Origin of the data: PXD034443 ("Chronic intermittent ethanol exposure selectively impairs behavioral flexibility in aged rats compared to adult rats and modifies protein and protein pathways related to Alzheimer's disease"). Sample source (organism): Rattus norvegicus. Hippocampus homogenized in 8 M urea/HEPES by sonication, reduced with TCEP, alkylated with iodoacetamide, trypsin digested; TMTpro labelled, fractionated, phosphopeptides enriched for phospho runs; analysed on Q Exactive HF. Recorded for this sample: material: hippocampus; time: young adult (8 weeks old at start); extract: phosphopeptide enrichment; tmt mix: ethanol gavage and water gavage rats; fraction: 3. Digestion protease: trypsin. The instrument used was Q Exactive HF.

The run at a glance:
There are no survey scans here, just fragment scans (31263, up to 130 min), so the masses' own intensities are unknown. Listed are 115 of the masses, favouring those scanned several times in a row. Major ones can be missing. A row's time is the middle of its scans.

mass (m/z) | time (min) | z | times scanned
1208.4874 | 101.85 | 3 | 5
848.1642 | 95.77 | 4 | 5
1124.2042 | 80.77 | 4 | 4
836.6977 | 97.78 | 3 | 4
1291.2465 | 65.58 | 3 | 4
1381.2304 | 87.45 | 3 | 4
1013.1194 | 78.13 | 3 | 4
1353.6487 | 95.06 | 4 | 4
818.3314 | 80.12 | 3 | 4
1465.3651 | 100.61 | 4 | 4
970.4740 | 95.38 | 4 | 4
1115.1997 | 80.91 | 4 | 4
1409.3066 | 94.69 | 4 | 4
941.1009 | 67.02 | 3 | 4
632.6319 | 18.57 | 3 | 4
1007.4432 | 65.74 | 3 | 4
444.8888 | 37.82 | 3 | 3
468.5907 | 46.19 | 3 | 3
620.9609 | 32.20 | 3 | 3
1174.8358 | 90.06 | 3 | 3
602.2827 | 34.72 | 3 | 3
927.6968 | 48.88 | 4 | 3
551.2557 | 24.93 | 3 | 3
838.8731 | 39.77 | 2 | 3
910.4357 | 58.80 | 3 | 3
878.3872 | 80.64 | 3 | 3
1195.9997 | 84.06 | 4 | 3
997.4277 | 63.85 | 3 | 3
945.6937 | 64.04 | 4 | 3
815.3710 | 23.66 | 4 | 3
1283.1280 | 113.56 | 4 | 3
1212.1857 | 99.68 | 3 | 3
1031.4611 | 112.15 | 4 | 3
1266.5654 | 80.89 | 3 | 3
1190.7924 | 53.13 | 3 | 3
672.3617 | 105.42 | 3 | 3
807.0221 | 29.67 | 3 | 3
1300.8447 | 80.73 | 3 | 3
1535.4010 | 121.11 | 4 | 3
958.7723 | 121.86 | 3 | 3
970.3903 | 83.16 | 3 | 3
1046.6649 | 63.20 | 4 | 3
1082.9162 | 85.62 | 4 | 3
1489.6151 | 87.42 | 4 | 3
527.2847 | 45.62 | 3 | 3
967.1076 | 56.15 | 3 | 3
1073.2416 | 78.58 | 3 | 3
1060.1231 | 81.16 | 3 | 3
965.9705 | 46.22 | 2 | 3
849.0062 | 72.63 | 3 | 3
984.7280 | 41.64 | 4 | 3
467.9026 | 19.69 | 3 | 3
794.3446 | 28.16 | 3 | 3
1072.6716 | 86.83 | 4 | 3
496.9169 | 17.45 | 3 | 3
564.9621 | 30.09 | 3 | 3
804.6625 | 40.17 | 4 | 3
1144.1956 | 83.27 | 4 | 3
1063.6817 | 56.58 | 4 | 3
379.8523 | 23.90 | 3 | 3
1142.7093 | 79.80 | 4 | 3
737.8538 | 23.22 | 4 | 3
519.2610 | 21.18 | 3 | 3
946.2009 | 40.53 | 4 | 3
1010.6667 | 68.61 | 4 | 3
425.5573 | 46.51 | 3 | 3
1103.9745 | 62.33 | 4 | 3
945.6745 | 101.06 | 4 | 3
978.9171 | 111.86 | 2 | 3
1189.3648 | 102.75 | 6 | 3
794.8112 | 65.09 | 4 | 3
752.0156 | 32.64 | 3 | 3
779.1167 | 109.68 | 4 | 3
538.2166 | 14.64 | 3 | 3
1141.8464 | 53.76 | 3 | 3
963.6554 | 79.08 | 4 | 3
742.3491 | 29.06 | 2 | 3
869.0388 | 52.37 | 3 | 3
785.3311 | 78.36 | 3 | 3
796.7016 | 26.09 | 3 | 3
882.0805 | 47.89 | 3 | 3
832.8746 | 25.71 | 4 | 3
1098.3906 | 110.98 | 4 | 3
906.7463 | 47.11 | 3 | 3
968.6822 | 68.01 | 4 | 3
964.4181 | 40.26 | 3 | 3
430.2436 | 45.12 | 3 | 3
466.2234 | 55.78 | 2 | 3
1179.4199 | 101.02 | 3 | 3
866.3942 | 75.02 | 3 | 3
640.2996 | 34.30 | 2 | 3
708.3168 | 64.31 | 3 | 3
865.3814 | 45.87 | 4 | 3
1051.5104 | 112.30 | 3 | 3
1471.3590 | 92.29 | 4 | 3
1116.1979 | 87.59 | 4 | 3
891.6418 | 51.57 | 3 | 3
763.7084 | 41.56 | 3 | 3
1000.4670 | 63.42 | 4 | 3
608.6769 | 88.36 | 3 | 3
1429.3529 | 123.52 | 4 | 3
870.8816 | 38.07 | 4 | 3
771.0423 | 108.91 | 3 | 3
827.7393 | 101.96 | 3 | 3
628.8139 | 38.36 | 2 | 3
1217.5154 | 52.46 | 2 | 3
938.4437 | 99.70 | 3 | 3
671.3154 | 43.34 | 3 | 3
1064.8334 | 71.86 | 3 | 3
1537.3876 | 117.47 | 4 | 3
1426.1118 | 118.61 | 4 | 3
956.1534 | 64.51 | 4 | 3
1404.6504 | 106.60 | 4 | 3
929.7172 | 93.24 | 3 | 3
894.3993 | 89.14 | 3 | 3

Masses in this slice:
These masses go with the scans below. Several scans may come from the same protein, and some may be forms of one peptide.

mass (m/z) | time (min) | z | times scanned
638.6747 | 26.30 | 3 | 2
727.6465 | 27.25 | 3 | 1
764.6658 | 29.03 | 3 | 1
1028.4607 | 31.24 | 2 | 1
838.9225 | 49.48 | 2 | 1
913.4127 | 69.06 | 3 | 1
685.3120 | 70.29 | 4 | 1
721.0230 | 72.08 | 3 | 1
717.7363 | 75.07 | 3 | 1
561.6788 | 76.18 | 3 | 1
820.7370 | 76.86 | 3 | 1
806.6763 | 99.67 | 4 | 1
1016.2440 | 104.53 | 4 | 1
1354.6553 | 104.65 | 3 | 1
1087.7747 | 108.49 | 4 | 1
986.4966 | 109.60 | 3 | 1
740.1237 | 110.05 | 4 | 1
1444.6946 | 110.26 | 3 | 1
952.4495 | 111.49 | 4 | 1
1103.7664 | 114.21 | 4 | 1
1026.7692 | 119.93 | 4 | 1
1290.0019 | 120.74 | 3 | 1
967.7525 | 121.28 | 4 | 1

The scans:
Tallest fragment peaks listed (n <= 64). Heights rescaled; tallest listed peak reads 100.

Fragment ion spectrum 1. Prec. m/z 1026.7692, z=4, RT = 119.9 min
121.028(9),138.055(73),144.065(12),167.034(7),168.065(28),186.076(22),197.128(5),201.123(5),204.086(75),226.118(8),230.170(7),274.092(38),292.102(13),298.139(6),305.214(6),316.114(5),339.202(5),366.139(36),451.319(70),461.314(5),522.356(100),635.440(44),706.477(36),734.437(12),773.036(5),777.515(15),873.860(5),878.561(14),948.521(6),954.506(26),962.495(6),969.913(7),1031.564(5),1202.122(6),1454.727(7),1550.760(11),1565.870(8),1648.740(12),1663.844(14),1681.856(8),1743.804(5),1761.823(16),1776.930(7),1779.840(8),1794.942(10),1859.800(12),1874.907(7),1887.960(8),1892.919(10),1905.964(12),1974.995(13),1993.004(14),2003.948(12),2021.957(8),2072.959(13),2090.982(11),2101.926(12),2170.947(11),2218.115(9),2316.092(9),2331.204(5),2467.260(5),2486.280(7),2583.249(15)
Assigned peaks: 451.319: y1, 522.356: y2, 635.440: y3, 706.477: y4, 777.515: y5, 878.561: y6, 461.314: b1, 954.506: b5, 1779.840: b13, 1892.919: b14, 2021.957: b15, 1454.727: b11-98, 1648.740: b12-18, 1681.856: b13-98, 1761.823: b13-18, 1794.942: b14-98, 1874.907: b14-18, 2003.948: b15-18, 962.495: b15-98^2, 2090.982: b16-98, 2170.947: b16-18, 2316.092: b18-98, 201.123: internal-SI, 226.118: internal-PQ, 316.114: internal-AED, 339.202: internal-PQL, 305.214: intact tag
Proposed sequence: (+304.21)-RLS(+79.97)NVSS(+79.97)SGSINLLES(+79.97)PQLATLAEDVTAALAK(+304.21) (very low); or (+304.21)-RLS(+79.97)NVS(+79.97)SSGSINLLES(+79.97)PQLATLAEDVTAALAK(+304.21) (very low); or (+304.21)-RLS(+79.97)NVSSSGS(+79.97)INLLES(+79.97)PQLATLAEDVTAALAK(+304.21) (very low); or (+304.21)-RLS(+79.97)NVSSS(+79.97)GSINLLES(+79.97)PQLATLAEDVTAALAK(+304.21) (very low)
The peaks do not settle the modification site.

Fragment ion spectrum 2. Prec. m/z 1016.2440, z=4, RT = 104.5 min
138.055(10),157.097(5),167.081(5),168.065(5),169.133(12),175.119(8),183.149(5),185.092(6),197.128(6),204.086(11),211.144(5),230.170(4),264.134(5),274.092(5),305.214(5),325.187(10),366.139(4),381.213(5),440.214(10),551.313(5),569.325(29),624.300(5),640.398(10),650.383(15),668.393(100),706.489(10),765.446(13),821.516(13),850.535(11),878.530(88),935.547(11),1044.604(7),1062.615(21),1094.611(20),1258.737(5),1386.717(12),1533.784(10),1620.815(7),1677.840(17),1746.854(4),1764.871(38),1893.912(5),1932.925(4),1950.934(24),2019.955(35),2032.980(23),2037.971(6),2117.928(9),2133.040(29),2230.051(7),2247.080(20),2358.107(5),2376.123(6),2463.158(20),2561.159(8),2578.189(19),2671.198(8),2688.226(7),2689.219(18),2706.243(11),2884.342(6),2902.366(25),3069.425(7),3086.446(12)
Assigned peaks: 175.119: y1, 706.489: y3, 821.516: y4, 1094.611: y7, 1386.717: y9, 1533.784: y10, 1620.815: y11, 1677.840: y12, 1764.871: y13, 1893.912: y14, 1950.934: y15, 2117.928: y16, 569.325: b2, 668.393: b3, 765.446: b4, 878.530: b5, 1062.615: b7, 1258.737: b9, 1746.854: y13-18, 1932.925: y15-18, 2019.955: y16-98, 2133.040: y17-98, 2247.080: y18-98, 2376.123: y19-98, 2463.158: y20-98, 2578.189: y21-98, 2706.243: y22-98, 2902.366: y24-98, 3086.446: y26-98, 551.313: b2-18, 650.383: b3-18, 1044.604: b7-18, 640.398: a3, 850.535: a5, 157.097: internal-PS-28, 167.081: internal-PS-18, 169.133: internal-VP-28, 183.149: internal-PL-28, 185.092: internal-PS, 197.128: internal-VP, 211.144: internal-PL, 325.187: internal-PVQ, 381.213: internal-PSPV, 440.214: internal-PVQD, 624.300: internal-PSPVQD, 305.214: intact tag
Proposed sequence: (+304.21)-YTVPLPSPVQDSENLS(+79.97)GESGSFYEGTDDK(+304.21)VR (high)

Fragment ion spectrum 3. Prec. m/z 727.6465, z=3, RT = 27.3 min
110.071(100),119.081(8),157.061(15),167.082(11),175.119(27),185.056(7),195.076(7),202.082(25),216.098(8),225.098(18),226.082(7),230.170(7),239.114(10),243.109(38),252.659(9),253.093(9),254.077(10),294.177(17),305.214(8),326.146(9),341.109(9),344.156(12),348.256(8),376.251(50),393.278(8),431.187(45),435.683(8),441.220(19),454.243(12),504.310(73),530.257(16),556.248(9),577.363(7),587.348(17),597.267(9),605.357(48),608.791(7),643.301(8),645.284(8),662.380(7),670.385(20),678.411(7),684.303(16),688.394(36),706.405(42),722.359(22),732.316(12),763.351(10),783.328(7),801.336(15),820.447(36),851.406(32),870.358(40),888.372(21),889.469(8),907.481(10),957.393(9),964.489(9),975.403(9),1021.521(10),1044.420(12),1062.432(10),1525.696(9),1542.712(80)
Assigned peaks: 243.109: y2, 344.156: y3, 431.187: y4, 216.098: y4^2, 530.257: y5, 645.284: y6, 732.316: y7, 376.251: b1, 504.310: b2, 605.357: b3, 706.405: b4, 820.447: b5, 907.481: b6, 1021.521: b7, 225.098: y2-18, 326.146: y3-18, 801.336: y8-98, 888.372: y9-98, 975.403: y10-98, 1062.432: y11-98, 587.348: b3-18, 688.394: b4-18, 889.469: b6-18, 348.256: a1, 577.363: a3, 678.411: a4, 202.082: internal-NS, 239.114: internal-TH, 110.071: immonium H, 305.214: intact tag
Proposed sequence: (+304.21)-AQTTNSNSSSS(+79.97)SDVSTHS (low); or (+304.21)-AQTTNSNSSS(+79.97)SSDVSTHS (very low); or (+304.21)-AQTTNSNSS(+79.97)SSSDVSTHS (very low); or (+304.21)-AQTTNSNS(+79.97)SSSSDVSTHS (very low)
The peaks do not settle the modification site.

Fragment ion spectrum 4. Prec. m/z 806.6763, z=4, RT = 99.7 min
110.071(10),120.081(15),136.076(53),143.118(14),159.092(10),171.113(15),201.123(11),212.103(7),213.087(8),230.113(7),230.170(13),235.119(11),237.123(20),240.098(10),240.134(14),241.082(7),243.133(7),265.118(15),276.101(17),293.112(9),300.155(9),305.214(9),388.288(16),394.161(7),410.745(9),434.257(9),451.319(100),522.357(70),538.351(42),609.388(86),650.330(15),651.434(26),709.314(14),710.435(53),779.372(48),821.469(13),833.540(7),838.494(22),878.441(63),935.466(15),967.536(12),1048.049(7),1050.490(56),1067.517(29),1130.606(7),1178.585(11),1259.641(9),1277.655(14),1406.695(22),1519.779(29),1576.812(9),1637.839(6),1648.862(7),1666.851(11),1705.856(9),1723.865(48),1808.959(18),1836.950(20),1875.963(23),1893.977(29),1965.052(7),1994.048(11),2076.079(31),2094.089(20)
Assigned peaks: 451.319: y1, 522.357: y2, 609.388: y3, 710.435: y4, 838.494: y5, 967.536: y6, 1130.606: y7, 1178.585: b8, 1277.655: b9, 1406.695: b10, 1519.779: b11, 1666.851: b12, 1723.865: b13, 1836.950: b14, 1893.977: b15, 2094.089: b17, 821.469: y5-17, 410.745: y5-18^2, 1259.641: b9-18, 1705.856: b13-18, 1875.963: b15-18, 2076.079: b17-18, 1808.959: a14, 143.118: internal-GL-28, 171.113: internal-GL, 201.123: internal-VT, 212.103: internal-QT-18, 230.113: internal-QT, 237.123: internal-TY-28, 243.133: internal-EL, 265.118: internal-TY, 293.112: internal-YE, 394.161: internal-TYE, 120.081: immonium F, 136.076: immonium Y, 305.214: intact tag
Proposed sequence: ESEEVGDK(+304.21)VELFGLGVTYEQTSAK(+304.21) (very high)

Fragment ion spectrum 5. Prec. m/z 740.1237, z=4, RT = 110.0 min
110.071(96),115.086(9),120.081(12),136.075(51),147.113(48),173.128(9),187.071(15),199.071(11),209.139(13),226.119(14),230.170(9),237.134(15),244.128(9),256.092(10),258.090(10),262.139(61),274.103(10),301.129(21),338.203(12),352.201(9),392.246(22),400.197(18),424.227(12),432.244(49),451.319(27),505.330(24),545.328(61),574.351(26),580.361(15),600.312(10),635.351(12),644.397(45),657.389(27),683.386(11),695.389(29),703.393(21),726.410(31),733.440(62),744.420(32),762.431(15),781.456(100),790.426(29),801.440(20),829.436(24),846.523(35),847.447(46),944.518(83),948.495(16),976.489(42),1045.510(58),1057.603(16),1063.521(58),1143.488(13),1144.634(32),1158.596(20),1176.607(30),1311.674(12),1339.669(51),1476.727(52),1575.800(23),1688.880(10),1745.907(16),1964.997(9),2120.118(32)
Assigned peaks: 451.319: y1, 580.361: y2, 695.389: y3, 505.330: b2, 733.440: b4, 846.523: b5, 1964.997: b16-98
Proposed sequence: (+304.21)-LSVEIPC(+57.02)PPPVSEADS(+79.97)SIDEK(+304.21) (very low); or (+304.21)-LSVEIPC(+57.02)PPPVSEADSS(+79.97)IDEK(+304.21) (very low); or (+304.21)-LSVEIPC(+57.02)PPPVS(+79.97)EADSSIDEK(+304.21) (very low)
The peaks do not settle the modification site.

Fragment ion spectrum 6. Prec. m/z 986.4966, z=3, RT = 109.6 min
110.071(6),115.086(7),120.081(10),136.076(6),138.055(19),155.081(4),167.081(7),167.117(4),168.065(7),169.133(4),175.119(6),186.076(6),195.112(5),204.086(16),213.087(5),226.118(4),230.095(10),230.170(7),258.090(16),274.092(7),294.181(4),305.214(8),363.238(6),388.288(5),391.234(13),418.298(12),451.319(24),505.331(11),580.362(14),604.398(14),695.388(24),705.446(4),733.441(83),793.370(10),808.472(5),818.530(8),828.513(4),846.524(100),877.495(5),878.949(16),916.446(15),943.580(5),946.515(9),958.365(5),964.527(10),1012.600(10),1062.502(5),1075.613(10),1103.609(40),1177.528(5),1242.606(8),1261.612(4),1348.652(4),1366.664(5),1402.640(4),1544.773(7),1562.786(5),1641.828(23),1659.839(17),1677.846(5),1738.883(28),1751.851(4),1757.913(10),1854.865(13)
Assigned peaks: 451.319: y1, 580.362: y2, 695.388: y3, 808.472: y4, 1062.502: y6, 1177.528: y7, 1854.865: y14, 418.298: b1, 505.331: b2, 604.398: b3, 733.441: b4, 846.524: b5, 943.580: b6, 1103.609: b7, 877.495: y5-98, 964.527: y6-98, 1366.664: y10-98, 1562.786: y12-98, 1659.839: y13-98, 878.949: y14-98^2, 828.513: b5-18, 705.446: a4, 818.530: a5, 1075.613: a7, 167.117: internal-PP-28, 195.112: internal-PP, 230.095: internal-PC(+57.02)-28, 258.090: internal-PC(+57.02), 294.181: internal-PPV, 391.234: internal-PPPV, 305.214: intact tag
Proposed sequence: (+304.21)-LSVEIPC(+57.02)PPPVSEADSS(+79.97)IDEK(+304.21) (high); or (+304.21)-LSVEIPC(+57.02)PPPVSEADS(+79.97)SIDEK(+304.21) (very low)
The peaks do not settle the modification site.

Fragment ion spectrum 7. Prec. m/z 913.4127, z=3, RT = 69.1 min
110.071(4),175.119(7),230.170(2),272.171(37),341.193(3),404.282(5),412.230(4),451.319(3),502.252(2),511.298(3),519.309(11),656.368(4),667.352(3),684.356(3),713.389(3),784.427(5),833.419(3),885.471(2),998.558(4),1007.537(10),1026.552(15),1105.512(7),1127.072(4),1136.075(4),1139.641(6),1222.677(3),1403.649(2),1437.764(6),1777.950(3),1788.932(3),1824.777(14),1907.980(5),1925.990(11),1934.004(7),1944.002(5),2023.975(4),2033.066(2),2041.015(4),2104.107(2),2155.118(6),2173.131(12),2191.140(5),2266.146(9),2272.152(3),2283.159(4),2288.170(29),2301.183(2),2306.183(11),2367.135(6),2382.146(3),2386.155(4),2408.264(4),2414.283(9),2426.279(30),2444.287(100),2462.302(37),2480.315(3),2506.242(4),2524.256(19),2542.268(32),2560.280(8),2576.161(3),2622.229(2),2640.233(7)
Assigned peaks: 175.119: y1, 272.171: y2, 404.282: b1, 519.309: b2, 656.368: b3, 713.389: b4, 784.427: b5, 1026.552: b7, 1139.641: b8, 341.193: y3-98, 412.230: y4-98, 511.298: y5-98, 1105.512: y10-98, 1222.677: b9-18, 1437.764: b11-98, 1777.950: b14-98, 998.558: a7, 110.071: immonium H
Proposed sequence: (+304.21)-VDHGAEIITQS(+79.97)PSRS(+79.97)SVAS(+79.97)PR (low); or (+304.21)-VDHGAEIITQS(+79.97)PSRSS(+79.97)VAS(+79.97)PR (very low); or (+304.21)-VDHGAEIITQS(+79.97)PS(+79.97)RSSVAS(+79.97)PR (very low)
The peaks do not settle the modification site.

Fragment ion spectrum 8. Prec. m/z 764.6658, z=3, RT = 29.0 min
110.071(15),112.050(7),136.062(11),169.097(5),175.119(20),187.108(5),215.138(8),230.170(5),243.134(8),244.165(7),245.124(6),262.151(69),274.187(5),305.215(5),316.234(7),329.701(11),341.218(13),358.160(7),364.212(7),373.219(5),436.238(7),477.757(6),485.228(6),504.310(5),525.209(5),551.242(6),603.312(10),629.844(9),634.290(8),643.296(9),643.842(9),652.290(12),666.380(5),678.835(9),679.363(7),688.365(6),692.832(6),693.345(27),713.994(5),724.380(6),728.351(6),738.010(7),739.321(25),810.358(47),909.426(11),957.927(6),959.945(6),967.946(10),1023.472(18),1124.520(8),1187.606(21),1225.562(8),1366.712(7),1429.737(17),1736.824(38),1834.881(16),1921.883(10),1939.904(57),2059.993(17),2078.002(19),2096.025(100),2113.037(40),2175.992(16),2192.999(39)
Assigned peaks: 175.119: y1, 262.151: y2, 551.242: y5, 652.290: y6, 739.321: y7, 810.358: y8, 909.426: y9, 1023.472: y10, 1124.520: y11, 1225.562: y12, 245.124: y2-17, 329.701: b3-98^2, 373.219: b4-98^2, 485.228: b6-98^2, 525.209: b6-18^2, 643.296: b9-98^2, 692.832: b10-98^2, 728.351: b11-98^2, 305.215: intact tag
Proposed sequence: (+304.21)-RQS(+79.97)SGS(+79.97)TTNVASTSSDSR (moderate); or (+304.21)-RQSS(+79.97)GS(+79.97)TTNVASTSSDSR (very low); or (+304.21)-RQS(+79.97)S(+79.97)GSTTNVASTSSDSR (very low)
The peaks do not settle the modification site.

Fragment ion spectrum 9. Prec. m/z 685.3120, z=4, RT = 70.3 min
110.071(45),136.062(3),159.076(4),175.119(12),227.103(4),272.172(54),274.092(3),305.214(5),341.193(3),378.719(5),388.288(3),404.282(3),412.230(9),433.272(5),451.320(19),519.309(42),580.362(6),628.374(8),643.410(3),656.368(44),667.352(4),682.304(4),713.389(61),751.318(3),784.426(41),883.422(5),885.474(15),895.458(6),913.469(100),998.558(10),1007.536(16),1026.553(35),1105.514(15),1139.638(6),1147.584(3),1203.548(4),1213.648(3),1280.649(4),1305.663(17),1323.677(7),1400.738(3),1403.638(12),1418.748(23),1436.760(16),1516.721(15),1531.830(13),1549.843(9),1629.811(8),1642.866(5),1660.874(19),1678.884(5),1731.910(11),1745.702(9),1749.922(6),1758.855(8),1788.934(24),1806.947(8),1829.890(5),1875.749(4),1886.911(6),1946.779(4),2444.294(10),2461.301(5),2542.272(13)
Assigned peaks: 175.119: y1, 272.172: y2, 404.282: b1, 519.309: b2, 656.368: b3, 713.389: b4, 784.426: b5, 913.469: b6, 1026.553: b7, 1139.638: b8, 341.193: y3-98, 412.230: y4-98, 1105.514: y10-98, 751.318: y13-98^2, 895.458: b6-18, 628.374: a3, 885.474: a6, 998.558: a7, 110.071: immonium H, 305.214: intact tag
Proposed sequence: (+304.21)-VDHGAEIITQS(+79.97)PS(+79.97)RSSVAS(+79.97)PR (very low); or (+304.21)-VDHGAEIITQS(+79.97)PSRS(+79.97)SVAS(+79.97)PR (very low); or (+304.21)-VDHGAEIITQS(+79.97)PSRSS(+79.97)VAS(+79.97)PR (very low); or (+304.21)-VDHGAEIIT(+79.97)QSPS(+79.97)RSSVAS(+79.97)PR (very low)
The peaks do not settle the modification site.

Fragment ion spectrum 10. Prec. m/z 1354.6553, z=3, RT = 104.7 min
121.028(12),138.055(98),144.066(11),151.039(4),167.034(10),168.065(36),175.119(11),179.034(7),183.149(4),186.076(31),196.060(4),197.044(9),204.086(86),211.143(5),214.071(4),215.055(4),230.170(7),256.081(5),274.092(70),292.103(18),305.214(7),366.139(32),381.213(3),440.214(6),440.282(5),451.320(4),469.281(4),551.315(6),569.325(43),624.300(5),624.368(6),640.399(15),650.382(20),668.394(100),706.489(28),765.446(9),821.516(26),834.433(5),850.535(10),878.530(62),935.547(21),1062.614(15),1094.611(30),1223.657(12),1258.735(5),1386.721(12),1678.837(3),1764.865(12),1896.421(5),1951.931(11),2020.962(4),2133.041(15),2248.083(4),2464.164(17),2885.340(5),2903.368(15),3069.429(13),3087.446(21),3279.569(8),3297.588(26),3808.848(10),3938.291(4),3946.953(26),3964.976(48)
Assigned peaks: 175.119: y1, 706.489: y3, 821.516: y4, 1094.611: y7, 1223.657: y8, 1386.721: y9, 1764.865: y13, 569.325: b2, 668.394: b3, 765.446: b4, 878.530: b5, 1062.614: b7, 1258.735: b9, 2133.041: y17-18, 2248.083: y18-17, 551.315: b2-18, 650.382: b3-18, 440.282: a1, 640.399: a3, 850.535: a5, 381.213: internal-PSPV, 440.214: internal-PVQD, 624.300: internal-PSPVQD, 305.214: intact tag
Proposed sequence: (+304.21)-YTVPLPSPVQDS(+79.97)ENLSGESGSFYEGTDDK(+304.21)VR (low); or (+304.21)-YTVPLPSPVQDSENLS(+79.97)GESGSFYEGTDDK(+304.21)VR (low)
The peaks do not settle the modification site.

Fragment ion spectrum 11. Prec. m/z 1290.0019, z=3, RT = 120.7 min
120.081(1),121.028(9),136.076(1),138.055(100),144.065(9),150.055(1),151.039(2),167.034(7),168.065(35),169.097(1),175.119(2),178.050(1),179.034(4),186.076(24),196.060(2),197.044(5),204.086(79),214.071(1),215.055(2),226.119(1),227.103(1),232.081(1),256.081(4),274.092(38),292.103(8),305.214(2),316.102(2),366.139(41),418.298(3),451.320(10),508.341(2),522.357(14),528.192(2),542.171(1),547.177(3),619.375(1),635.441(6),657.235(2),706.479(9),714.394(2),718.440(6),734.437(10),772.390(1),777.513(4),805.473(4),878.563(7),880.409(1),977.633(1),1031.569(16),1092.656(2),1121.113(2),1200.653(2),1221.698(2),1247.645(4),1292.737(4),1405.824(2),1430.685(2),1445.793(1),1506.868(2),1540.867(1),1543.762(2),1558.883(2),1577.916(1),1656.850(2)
Assigned peaks: 451.320: y1, 522.357: y2, 635.441: y3, 706.479: y4, 777.513: y5, 878.563: y6, 977.633: y7, 1092.656: y8, 1221.698: y9, 1292.737: y10, 1405.824: y11, 1506.868: y12, 1577.916: y13, 418.298: b1, 619.375: b3, 718.440: b4, 805.473: b5, 1430.685: b11, 1543.762: b12, 1656.850: b13, 1445.793: b12-98, 1558.883: b13-98, 305.214: intact tag
Proposed sequence: (+304.21)-LSNVSS(+79.97)SGSINLLES(+79.97)PQLATLAEDVTAALAK(+304.21) (low); or (+304.21)-LSNVSSS(+79.97)GSINLLES(+79.97)PQLATLAEDVTAALAK(+304.21) (very low); or (+304.21)-LSNVSSSGS(+79.97)INLLES(+79.97)PQLATLAEDVTAALAK(+304.21) (very low)
The peaks do not settle the modification site.

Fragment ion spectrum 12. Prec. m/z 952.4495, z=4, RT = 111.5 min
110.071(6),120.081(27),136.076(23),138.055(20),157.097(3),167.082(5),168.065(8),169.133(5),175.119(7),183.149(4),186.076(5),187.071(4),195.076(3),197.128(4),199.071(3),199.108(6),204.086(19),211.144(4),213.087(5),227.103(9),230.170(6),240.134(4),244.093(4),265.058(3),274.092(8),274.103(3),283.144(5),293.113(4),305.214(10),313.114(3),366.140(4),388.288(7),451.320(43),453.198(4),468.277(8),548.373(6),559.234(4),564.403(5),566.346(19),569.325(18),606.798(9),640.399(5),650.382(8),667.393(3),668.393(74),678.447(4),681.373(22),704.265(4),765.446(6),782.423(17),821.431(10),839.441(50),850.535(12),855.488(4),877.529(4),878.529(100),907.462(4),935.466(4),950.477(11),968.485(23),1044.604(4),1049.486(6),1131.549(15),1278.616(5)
Compared with scan 2, the neutral mass is about 255.18 Da lighter. Recurring here: that scan's b2, b3, b4 and b5. Moved by the same mass: that scan's y3 to 451.320 (y1 here), y4 to 566.346 (y2 here), y7 to 839.441 (y5 here), y9 to 1131.549 (y7 here), y10 to 1278.616 (y8 here).
Assigned peaks: 451.320: y1, 566.346: y2, 681.373: y3, 782.423: y4, 839.441: y5, 968.485: y6, 1131.549: y7, 1278.616: y8, 468.277: b1, 569.325: b2, 668.393: b3, 765.446: b4, 878.529: b5, 821.431: y5-18, 950.477: y6-18, 650.382: b3-18, 1044.604: b7-98, 640.399: a3, 850.535: a5, 169.133: internal-VP-28, 183.149: internal-PL-28, 187.071: internal-GE, 197.128: internal-VP, 211.144: internal-PL, 244.093: internal-QD, 265.058: internal-PS(+79.97), 274.103: internal-SGE, 293.113: internal-YE, 704.265: internal-PS(+79.97)PVQD, 120.081: immonium F, 136.076: immonium Y, 305.214: intact tag
Proposed sequence: (+304.21)-YTVPLPS(+79.97)PVQDSENLSGESGSFYEGTDDK(+304.21) (high); or (+304.21)-YTVPLPSPVQDS(+79.97)ENLSGESGSFYEGTDDK(+304.21) (very low)
The peaks do not settle the modification site.

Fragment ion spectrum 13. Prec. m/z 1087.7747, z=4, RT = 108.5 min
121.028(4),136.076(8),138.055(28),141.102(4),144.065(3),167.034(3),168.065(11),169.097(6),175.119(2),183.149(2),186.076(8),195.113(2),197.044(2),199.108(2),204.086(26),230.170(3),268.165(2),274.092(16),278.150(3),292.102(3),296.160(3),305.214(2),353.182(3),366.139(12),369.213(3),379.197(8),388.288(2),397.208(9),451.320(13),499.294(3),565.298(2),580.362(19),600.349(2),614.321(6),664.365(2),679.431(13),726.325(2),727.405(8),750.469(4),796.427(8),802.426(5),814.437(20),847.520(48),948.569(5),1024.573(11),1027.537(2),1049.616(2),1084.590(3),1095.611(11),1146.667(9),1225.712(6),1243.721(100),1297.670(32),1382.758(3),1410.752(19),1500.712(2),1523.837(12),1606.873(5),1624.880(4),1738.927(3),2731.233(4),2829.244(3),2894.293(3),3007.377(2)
Assigned peaks: 451.320: y1, 580.362: y2, 679.431: y3, 750.469: y4, 847.520: y5, 948.569: y6, 1049.616: y7, 1146.667: y8, 1243.721: y9, 499.294: b2, 614.321: b3, 727.405: b4, 814.437: b5, 1024.573: b7, 1095.611: b8, 1297.670: b10, 1410.752: b11, 1523.837: b12, 1624.880: b13, 1738.927: b14, 1225.712: y9-18, 796.427: b5-18, 1606.873: b13-18, 2731.233: b24-98, 2894.293: b25-98, 3007.377: b26-98, 1382.758: a11, 141.102: internal-PA-28, 169.097: internal-PA, 195.113: internal-PP, 199.108: internal-PT, 268.165: internal-PAV, 278.150: internal-PPT-18, 296.160: internal-PPT, 369.213: internal-SPLA, 397.208: internal-PPTT, 565.298: internal-PPTTPA, 136.076: immonium Y, 305.214: intact tag
Proposed sequence: (+304.21)-GHDLSPLASDILTNTS(+79.97)GSM(+15.99)DEGDDYLPPTTPAVEK(+304.21) (very low); or (+304.21)-GHDLSPLASDILTNTSGS(+79.97)M(+15.99)DEGDDYLPPTTPAVEK(+304.21) (very low); or (+304.21)-GHDLSPLASDILTNT(+79.97)SGSM(+15.99)DEGDDYLPPTTPAVEK(+304.21) (very low)
The peaks do not settle the modification site.

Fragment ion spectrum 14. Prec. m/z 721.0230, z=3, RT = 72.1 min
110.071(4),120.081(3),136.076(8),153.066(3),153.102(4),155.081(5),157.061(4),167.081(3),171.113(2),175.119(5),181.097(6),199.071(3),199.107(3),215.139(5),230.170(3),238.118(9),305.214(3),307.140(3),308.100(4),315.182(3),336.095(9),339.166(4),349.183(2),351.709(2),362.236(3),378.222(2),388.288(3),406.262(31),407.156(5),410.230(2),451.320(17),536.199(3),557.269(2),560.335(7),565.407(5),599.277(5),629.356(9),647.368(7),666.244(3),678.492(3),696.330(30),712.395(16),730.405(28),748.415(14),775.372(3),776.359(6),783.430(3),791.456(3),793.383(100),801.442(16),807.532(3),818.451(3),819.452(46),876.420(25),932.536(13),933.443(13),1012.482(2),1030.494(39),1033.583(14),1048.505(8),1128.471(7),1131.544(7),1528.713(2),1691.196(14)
Assigned peaks: 175.119: y1, 349.183: y3, 599.277: y5, 696.330: y6, 793.383: y7, 1128.471: y10, 406.262: b1, 560.335: b3, 647.368: b4, 748.415: b5, 819.452: b6, 932.536: b7, 1033.583: b8, 775.372: y7-18, 776.359: y7-17, 876.420: y8-98, 933.443: y9-98, 1030.494: y10-98, 1131.544: y11-98, 629.356: b4-18, 730.405: b5-18, 801.442: b6-18, 791.456: a6, 155.081: internal-PG, 171.113: internal-TP-28, 181.097: internal-TP-18, 199.107: internal-TP, 215.139: internal-IT, 336.095: internal-PGT(+79.97), 136.076: immonium Y, 305.214: intact tag
Proposed sequence: (+304.21)-TPGSTAITPGT(+79.97)PPSYSSR (very high)

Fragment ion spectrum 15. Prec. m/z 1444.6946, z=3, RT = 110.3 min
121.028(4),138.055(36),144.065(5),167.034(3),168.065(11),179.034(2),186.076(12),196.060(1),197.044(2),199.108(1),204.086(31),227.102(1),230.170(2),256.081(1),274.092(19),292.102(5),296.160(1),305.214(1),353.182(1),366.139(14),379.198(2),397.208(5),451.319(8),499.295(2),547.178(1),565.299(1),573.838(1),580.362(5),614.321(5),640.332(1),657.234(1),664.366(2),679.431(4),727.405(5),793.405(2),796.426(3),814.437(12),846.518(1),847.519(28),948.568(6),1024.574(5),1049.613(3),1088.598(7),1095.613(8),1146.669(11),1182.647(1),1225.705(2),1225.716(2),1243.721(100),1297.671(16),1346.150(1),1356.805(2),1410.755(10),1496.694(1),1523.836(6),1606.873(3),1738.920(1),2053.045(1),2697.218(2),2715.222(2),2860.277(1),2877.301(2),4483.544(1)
Assigned peaks: 451.319: y1, 580.362: y2, 679.431: y3, 847.519: y5, 948.568: y6, 1049.613: y7, 1146.669: y8, 573.838: y8^2, 1243.721: y9, 1356.805: y10, 499.295: b2, 614.321: b3, 727.405: b4, 814.437: b5, 1024.574: b7, 1095.613: b8, 1182.647: b9, 1297.671: b10, 1410.755: b11, 1523.836: b12, 1738.920: b14, 1225.716: y9-18, 796.426: b5-18, 640.332: b10-18^2, 1606.873: b13-18, 2053.045: b18-98, 2715.222: b24-98, 199.108: internal-PT, 296.160: internal-PPT, 397.208: internal-PPTT, 565.299: internal-PPTTPA, 305.214: intact tag
Proposed sequence: (+304.21)-GHDLSPLASDILTNTS(+79.97)GSMDEGDDYLPPTTPAVEK(+304.21) (low); or (+304.21)-GHDLSPLASDILTNTSGS(+79.97)MDEGDDYLPPTTPAVEK(+304.21) (very low); or (+304.21)-GHDLSPLASDILTNT(+79.97)SGSMDEGDDYLPPTTPAVEK(+304.21) (very low)
The peaks do not settle the modification site.

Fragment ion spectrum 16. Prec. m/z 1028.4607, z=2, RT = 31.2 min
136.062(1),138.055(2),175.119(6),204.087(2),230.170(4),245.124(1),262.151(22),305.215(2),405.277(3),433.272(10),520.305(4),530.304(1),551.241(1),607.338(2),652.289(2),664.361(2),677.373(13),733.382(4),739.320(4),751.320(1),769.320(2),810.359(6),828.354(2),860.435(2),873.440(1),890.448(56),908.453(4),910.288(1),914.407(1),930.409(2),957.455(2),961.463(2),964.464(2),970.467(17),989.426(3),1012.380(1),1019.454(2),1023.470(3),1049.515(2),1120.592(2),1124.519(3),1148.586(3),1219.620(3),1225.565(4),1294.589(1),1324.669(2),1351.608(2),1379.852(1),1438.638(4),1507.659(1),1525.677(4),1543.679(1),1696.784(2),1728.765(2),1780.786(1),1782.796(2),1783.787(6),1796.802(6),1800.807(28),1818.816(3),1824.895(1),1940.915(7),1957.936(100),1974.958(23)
Assigned peaks: 175.119: y1, 262.151: y2, 551.241: y5, 652.289: y6, 739.320: y7, 810.359: y8, 1023.470: y10, 1124.519: y11, 1225.565: y12, 433.272: b1, 520.305: b2, 607.338: b3, 664.361: b4, 245.124: y2-17, 1294.589: y13-98, 1351.608: y14-98, 1438.638: y15-98, 1525.677: y16-98, 733.382: b5-98, 1049.515: b8-98, 1148.586: b9-98, 1219.620: b10-98, 1696.784: b15-98, 405.277: a1, 1019.454: precursor-18^2, 305.215: intact tag
Proposed sequence: (+304.21)-QSSGS(+79.97)TTNVASTSSDSR (very high)

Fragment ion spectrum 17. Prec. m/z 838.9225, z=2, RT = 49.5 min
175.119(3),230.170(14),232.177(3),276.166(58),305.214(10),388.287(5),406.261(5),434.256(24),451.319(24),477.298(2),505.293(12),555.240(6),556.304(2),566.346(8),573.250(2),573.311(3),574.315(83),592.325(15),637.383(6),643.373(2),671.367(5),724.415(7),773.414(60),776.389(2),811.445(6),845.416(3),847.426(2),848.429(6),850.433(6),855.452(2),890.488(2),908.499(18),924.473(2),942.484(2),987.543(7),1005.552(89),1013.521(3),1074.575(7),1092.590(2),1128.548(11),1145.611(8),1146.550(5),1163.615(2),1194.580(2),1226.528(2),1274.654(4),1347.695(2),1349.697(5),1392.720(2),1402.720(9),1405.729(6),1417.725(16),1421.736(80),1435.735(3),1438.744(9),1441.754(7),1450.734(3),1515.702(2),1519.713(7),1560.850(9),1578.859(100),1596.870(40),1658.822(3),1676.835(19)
Assigned peaks: 451.319: y1, 566.346: y2, 637.383: y3, 724.415: y4, 811.445: y5, 908.499: y6, 1005.552: y7, 434.256: b1, 505.293: b2, 1226.528: b9, 890.488: y6-18, 987.543: y7-18, 1074.575: y8-98, 1145.611: y9-98, 573.311: y9-98^2, 574.315: b3-98, 671.367: b4-98, 855.452: b6-98, 942.484: b7-98, 1013.521: b8-98, 1128.548: b9-98, 406.261: a1, 477.298: a2, 1676.835: precursor, 555.240: internal-PPSSAD, 305.214: intact tag
Proposed sequence: (+304.21)-EAS(+79.97)PPSSADK(+304.21) (very high)

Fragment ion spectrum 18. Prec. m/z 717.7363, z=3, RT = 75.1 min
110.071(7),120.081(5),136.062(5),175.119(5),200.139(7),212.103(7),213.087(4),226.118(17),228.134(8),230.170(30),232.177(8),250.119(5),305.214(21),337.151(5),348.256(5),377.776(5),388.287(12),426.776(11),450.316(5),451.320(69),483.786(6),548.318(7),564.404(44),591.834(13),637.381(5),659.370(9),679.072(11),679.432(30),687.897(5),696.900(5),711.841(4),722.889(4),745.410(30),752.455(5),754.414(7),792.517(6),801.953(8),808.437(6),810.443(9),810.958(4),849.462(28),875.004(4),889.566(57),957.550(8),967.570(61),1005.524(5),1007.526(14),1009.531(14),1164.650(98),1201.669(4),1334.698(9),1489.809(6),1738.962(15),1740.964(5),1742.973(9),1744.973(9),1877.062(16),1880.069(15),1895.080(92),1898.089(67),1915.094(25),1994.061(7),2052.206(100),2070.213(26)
Assigned peaks: 451.320: y1, 564.404: y2, 679.432: y3, 792.517: y4, 889.566: y5, 426.776: b2^2, 967.570: b3, 548.318: b4^2, 1201.669: y8-98, 1164.650: b5-98, 687.897: b7-98^2, 1489.809: b8-98, 745.410: b8-98^2, 801.953: b9-98^2, 305.214: intact tag
Proposed sequence: (+304.21)-K(+304.21)DDQS(+79.97)PLDIK(+304.21) (very high)

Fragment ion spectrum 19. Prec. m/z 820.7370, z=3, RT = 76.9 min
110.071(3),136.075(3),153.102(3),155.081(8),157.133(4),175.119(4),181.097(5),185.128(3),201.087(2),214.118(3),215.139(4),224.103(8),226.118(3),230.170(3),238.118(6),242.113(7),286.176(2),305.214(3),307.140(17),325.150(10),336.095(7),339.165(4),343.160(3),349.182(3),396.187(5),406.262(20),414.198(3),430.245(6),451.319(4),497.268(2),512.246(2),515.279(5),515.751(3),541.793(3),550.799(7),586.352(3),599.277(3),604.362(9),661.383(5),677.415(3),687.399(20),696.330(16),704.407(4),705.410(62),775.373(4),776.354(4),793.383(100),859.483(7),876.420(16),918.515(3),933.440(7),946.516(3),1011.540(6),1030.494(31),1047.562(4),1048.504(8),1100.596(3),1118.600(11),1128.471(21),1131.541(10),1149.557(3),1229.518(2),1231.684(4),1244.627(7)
Relative to scan 14, the neutral mass is about 299.14 Da heavier. Recurring here: that scan's b1, y1, y3, y5, y6, y7 and y10. Moved by the same mass: that scan's b3 to 859.483 (b6 here), b4 to 946.516 (b7 here), b5 to 1047.562 (b8 here), b6 to 1118.600 (b9 here), b7 to 1231.684 (b10 here).
Assigned peaks: 175.119: y1, 349.182: y3, 512.246: y4, 599.277: y5, 696.330: y6, 793.383: y7, 1128.471: y10, 1229.518: y11, 406.262: b1, 604.362: b3, 705.410: b4, 859.483: b6, 946.516: b7, 1047.562: b8, 1118.600: b9, 1231.684: b10, 775.373: y7-18, 776.354: y7-17, 876.420: y8-98, 933.440: y9-98, 1030.494: y10-98, 515.751: y10-98^2, 1131.541: y11-98, 1244.627: y12-98, 586.352: b3-18, 687.399: b4-18, 1100.596: b9-18, 677.415: a4, 918.515: a7, 155.081: internal-PG, 157.133: internal-AI-28, 185.128: internal-AI, 215.139: internal-IT, 224.103: internal-PGS-18, 242.113: internal-PGS, 286.176: internal-TAI, 336.095: internal-PGT(+79.97), 343.160: internal-TPGS, 414.198: internal-PGSTA, 136.075: immonium Y, 305.214: intact tag
Proposed sequence: (+304.21)-TPTTPGSTAITPGT(+79.97)PPSYSSR (very high)

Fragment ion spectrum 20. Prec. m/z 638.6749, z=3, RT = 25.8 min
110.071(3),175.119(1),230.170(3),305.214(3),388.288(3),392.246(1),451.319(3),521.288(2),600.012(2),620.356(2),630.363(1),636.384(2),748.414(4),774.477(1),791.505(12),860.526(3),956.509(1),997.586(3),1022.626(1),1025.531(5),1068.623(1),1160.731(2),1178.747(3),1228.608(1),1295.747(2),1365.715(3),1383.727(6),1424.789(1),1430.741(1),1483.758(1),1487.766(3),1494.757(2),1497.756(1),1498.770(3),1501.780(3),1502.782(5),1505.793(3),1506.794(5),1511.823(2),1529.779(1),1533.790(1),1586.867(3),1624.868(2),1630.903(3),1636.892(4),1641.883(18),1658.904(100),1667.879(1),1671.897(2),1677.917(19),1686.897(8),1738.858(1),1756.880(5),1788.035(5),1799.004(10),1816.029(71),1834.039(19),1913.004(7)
Assigned peaks: 451.319: y1, 791.505: y4, 392.246: b1, 521.288: b2, 620.356: b3, 748.414: b4, 956.509: b6, 774.477: y4-17, 860.526: y5-98, 997.586: y6-98, 1068.623: y7-98, 1295.747: y9-98, 1424.789: y10-98, 1025.531: b7-98, 1365.715: b10-98, 110.071: immonium H, 305.214: intact tag
Proposed sequence: (+304.21)-SEVQAHS(+79.97)PSRK(+304.21) (high)

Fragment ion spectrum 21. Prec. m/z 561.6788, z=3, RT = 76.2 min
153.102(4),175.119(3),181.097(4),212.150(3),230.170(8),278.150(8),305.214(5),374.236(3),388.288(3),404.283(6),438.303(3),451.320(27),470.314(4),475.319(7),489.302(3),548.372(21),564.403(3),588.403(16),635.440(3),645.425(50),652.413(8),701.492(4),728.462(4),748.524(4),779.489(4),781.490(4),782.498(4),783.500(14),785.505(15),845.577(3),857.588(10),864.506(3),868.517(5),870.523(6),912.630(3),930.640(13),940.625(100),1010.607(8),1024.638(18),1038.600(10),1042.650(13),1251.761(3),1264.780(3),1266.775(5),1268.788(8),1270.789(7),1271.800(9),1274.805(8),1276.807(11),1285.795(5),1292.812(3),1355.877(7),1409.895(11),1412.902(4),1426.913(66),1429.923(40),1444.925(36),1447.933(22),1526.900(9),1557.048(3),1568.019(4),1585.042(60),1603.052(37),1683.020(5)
Assigned peaks: 451.320: y1, 548.372: y2, 645.425: y3, 404.283: b1, 475.319: b2, 588.403: b3, 701.492: b4, 857.588: b5, 1038.600: b6, 728.462: y4-98, 940.625: b6-98, 1010.607: a6, 1683.020: precursor, 305.214: intact tag
Proposed sequence: (+304.21)-VAIIRT(+79.97)PPK(+304.21) (very high)

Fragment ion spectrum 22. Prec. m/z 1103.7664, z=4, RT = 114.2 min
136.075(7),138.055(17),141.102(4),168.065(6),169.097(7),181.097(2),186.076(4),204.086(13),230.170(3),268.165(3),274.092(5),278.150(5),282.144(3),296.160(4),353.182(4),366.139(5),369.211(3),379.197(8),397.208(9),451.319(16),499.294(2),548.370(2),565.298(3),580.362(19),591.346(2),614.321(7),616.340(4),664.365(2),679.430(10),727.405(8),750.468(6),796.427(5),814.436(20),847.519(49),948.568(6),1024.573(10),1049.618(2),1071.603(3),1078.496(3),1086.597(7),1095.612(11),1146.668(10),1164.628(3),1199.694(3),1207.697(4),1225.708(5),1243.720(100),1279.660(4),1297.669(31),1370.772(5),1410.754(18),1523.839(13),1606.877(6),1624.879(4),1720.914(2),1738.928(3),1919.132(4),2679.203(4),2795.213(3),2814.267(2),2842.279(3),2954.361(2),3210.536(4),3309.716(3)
Assigned peaks: 451.319: y1, 580.362: y2, 679.430: y3, 750.468: y4, 847.519: y5, 948.568: y6, 1049.618: y7, 1146.668: y8, 1243.720: y9, 499.294: b2, 614.321: b3, 727.405: b4, 814.436: b5, 1024.573: b7, 1095.612: b8, 1297.669: b10, 1410.754: b11, 1523.839: b12, 1624.879: b13, 1738.928: b14, 1225.708: y9-18, 796.427: b5-18, 1164.628: b9-18, 1279.660: b10-18, 1606.877: b13-18, 1720.914: b14-18, 2795.213: b24-98, 141.102: internal-PA-28, 169.097: internal-PA, 268.165: internal-PAV, 278.150: internal-PPT-18, 296.160: internal-PPT, 369.211: internal-SPLA, 397.208: internal-PPTT, 565.298: internal-PPTTPA, 136.075: immonium Y
Proposed sequence: (+304.21)-GHDLSPLASDILTNTS(+79.97)GS(+79.97)MDEGDDYLPPTTPAVEK(+304.21) (very low); or (+304.21)-GHDLSPLASDILTNT(+79.97)S(+79.97)GSMDEGDDYLPPTTPAVEK(+304.21) (very low); or (+304.21)-GHDLSPLASDILTNT(+79.97)SGS(+79.97)MDEGDDYLPPTTPAVEK(+304.21) (very low); or (+304.21)-GHDLSPLASDILTNTS(+79.97)GSMDEGDDY(+79.97)LPPTTPAVEK(+304.21) (very low)
The peaks do not settle the modification site.

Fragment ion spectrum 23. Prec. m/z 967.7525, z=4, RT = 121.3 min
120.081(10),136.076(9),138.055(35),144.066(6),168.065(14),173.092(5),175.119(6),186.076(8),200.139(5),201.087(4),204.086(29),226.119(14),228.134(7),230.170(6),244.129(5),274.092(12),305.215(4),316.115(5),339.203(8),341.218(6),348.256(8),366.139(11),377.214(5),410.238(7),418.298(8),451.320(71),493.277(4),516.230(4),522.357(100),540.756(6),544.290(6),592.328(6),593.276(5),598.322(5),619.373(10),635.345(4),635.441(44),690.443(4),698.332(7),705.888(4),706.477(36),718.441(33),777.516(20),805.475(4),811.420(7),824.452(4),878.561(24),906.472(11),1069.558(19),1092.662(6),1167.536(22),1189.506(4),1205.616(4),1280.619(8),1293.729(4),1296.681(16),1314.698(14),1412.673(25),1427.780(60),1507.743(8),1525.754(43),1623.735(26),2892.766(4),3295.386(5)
Assigned peaks: 451.320: y1, 522.357: y2, 635.441: y3, 706.477: y4, 777.516: y5, 878.561: y6, 1092.662: y8, 418.298: b1, 619.373: b3, 718.441: b4, 805.475: b5, 1623.735: b12, 1412.673: b11-98, 1525.754: b12-98, 690.443: a4, 173.092: internal-AT, 200.139: internal-IN-28, 201.087: internal-AE, 226.119: internal-PQ, 228.134: internal-IN, 244.129: internal-TAA, 316.115: internal-AED, 339.203: internal-PQL, 341.218: internal-INL, 410.238: internal-PQLA, 305.215: intact tag
Proposed sequence: (+304.21)-LSNVSS(+79.97)S(+79.97)GSINLLESPQLATLAEDVTAALAK(+304.21) (low); or (+304.21)-LSNVSS(+79.97)SGS(+79.97)INLLESPQLATLAEDVTAALAK(+304.21) (very low); or (+304.21)-LSNVSSS(+79.97)GS(+79.97)INLLESPQLATLAEDVTAALAK(+304.21) (very low)
The peaks do not settle the modification site.

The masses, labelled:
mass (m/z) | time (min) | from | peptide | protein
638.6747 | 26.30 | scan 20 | (+304.21)-SEVQAHS(+79.97)PSRK(+304.21) | Map2
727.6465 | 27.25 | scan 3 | (+304.21)-AQTTNSNSSSS(+79.97)SDVSTHS (site uncertain) | Clasp1
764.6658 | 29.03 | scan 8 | (+304.21)-RQS(+79.97)SGS(+79.97)TTNVASTSSDSR (site uncertain) | Clasp1
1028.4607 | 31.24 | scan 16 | (+304.21)-QSSGS(+79.97)TTNVASTSSDSR | Clasp1
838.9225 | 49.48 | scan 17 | (+304.21)-EAS(+79.97)PPSSADK(+304.21) | Map2
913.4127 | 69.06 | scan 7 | (+304.21)-VDHGAEIITQS(+79.97)PSRS(+79.97)SVAS(+79.97)PR (site uncertain) | Map2
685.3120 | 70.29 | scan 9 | (+304.21)-VDHGAEIITQS(+79.97)PS(+79.97)RSSVAS(+79.97)PR (site uncertain) | Map2
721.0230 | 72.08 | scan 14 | (+304.21)-TPGSTAITPGT(+79.97)PPSYSSR | Map2
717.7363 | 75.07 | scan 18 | (+304.21)-K(+304.21)DDQS(+79.97)PLDIK(+304.21) | Map2
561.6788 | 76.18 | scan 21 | (+304.21)-VAIIRT(+79.97)PPK(+304.21) | Map2
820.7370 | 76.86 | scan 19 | (+304.21)-TPTTPGSTAITPGT(+79.97)PPSYSSR | Map2
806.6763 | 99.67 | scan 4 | ESEEVGDK(+304.21)VELFGLGVTYEQTSAK(+304.21) | Map2
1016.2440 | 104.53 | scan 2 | (+304.21)-YTVPLPSPVQDSENLS(+79.97)GESGSFYEGTDDK(+304.21)VR | Map2
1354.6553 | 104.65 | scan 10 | (+304.21)-YTVPLPSPVQDS(+79.97)ENLSGESGSFYEGTDDK(+304.21)VR (site uncertain) | Map2
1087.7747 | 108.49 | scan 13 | (+304.21)-GHDLSPLASDILTNTS(+79.97)GSM(+15.99)DEGDDYLPPTTPAVEK(+304.21) (site uncertain) | Map2
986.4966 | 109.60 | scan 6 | (+304.21)-LSVEIPC(+57.02)PPPVSEADSS(+79.97)IDEK(+304.21) (site uncertain) | Map2
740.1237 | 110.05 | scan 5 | (+304.21)-LSVEIPC(+57.02)PPPVSEADS(+79.97)SIDEK(+304.21) (site uncertain) | Map2
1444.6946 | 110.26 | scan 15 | (+304.21)-GHDLSPLASDILTNTS(+79.97)GSMDEGDDYLPPTTPAVEK(+304.21) (site uncertain) | Map2
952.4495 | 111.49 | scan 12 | (+304.21)-YTVPLPS(+79.97)PVQDSENLSGESGSFYEGTDDK(+304.21) (site uncertain) | Map2
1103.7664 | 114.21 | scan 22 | (+304.21)-GHDLSPLASDILTNTS(+79.97)GS(+79.97)MDEGDDYLPPTTPAVEK(+304.21) (site uncertain) | Map2
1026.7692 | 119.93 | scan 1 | (+304.21)-RLS(+79.97)NVSS(+79.97)SGSINLLES(+79.97)PQLATLAEDVTAALAK(+304.21) (only a guess) | Map2, if the peptide is right
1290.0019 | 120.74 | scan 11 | (+304.21)-LSNVSS(+79.97)SGSINLLES(+79.97)PQLATLAEDVTAALAK(+304.21) (site uncertain) | Map2
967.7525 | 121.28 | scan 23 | (+304.21)-LSNVSS(+79.97)S(+79.97)GSINLLESPQLATLAEDVTAALAK(+304.21) (site uncertain) | Map2

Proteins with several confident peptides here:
- Scans 2, 4, 5, 6, 7, 9, 10, 11, 12, 13, 14, 15, 17, 18, 19, 20, 21, 22 and 23: 13 peptides of Microtubule-associated protein 2 (Map2, P15146). These scans cover residues 724-758, 878-908, 937-946, 982-1005, 1047-1056, 1176-1196, 1481-1491, 1598-1618, 1647-1655, 1806-1826 and 1828-1858 of its 1861 residues. Scan 1 may belong here too.
- Scans 3, 8 and 16: 3 peptides of Cytoplasmic linker associated protein 1 (Clasp1, A0A1B0GWM1). These scans cover residues 660-677 and 1485-1502 of its 1502 residues.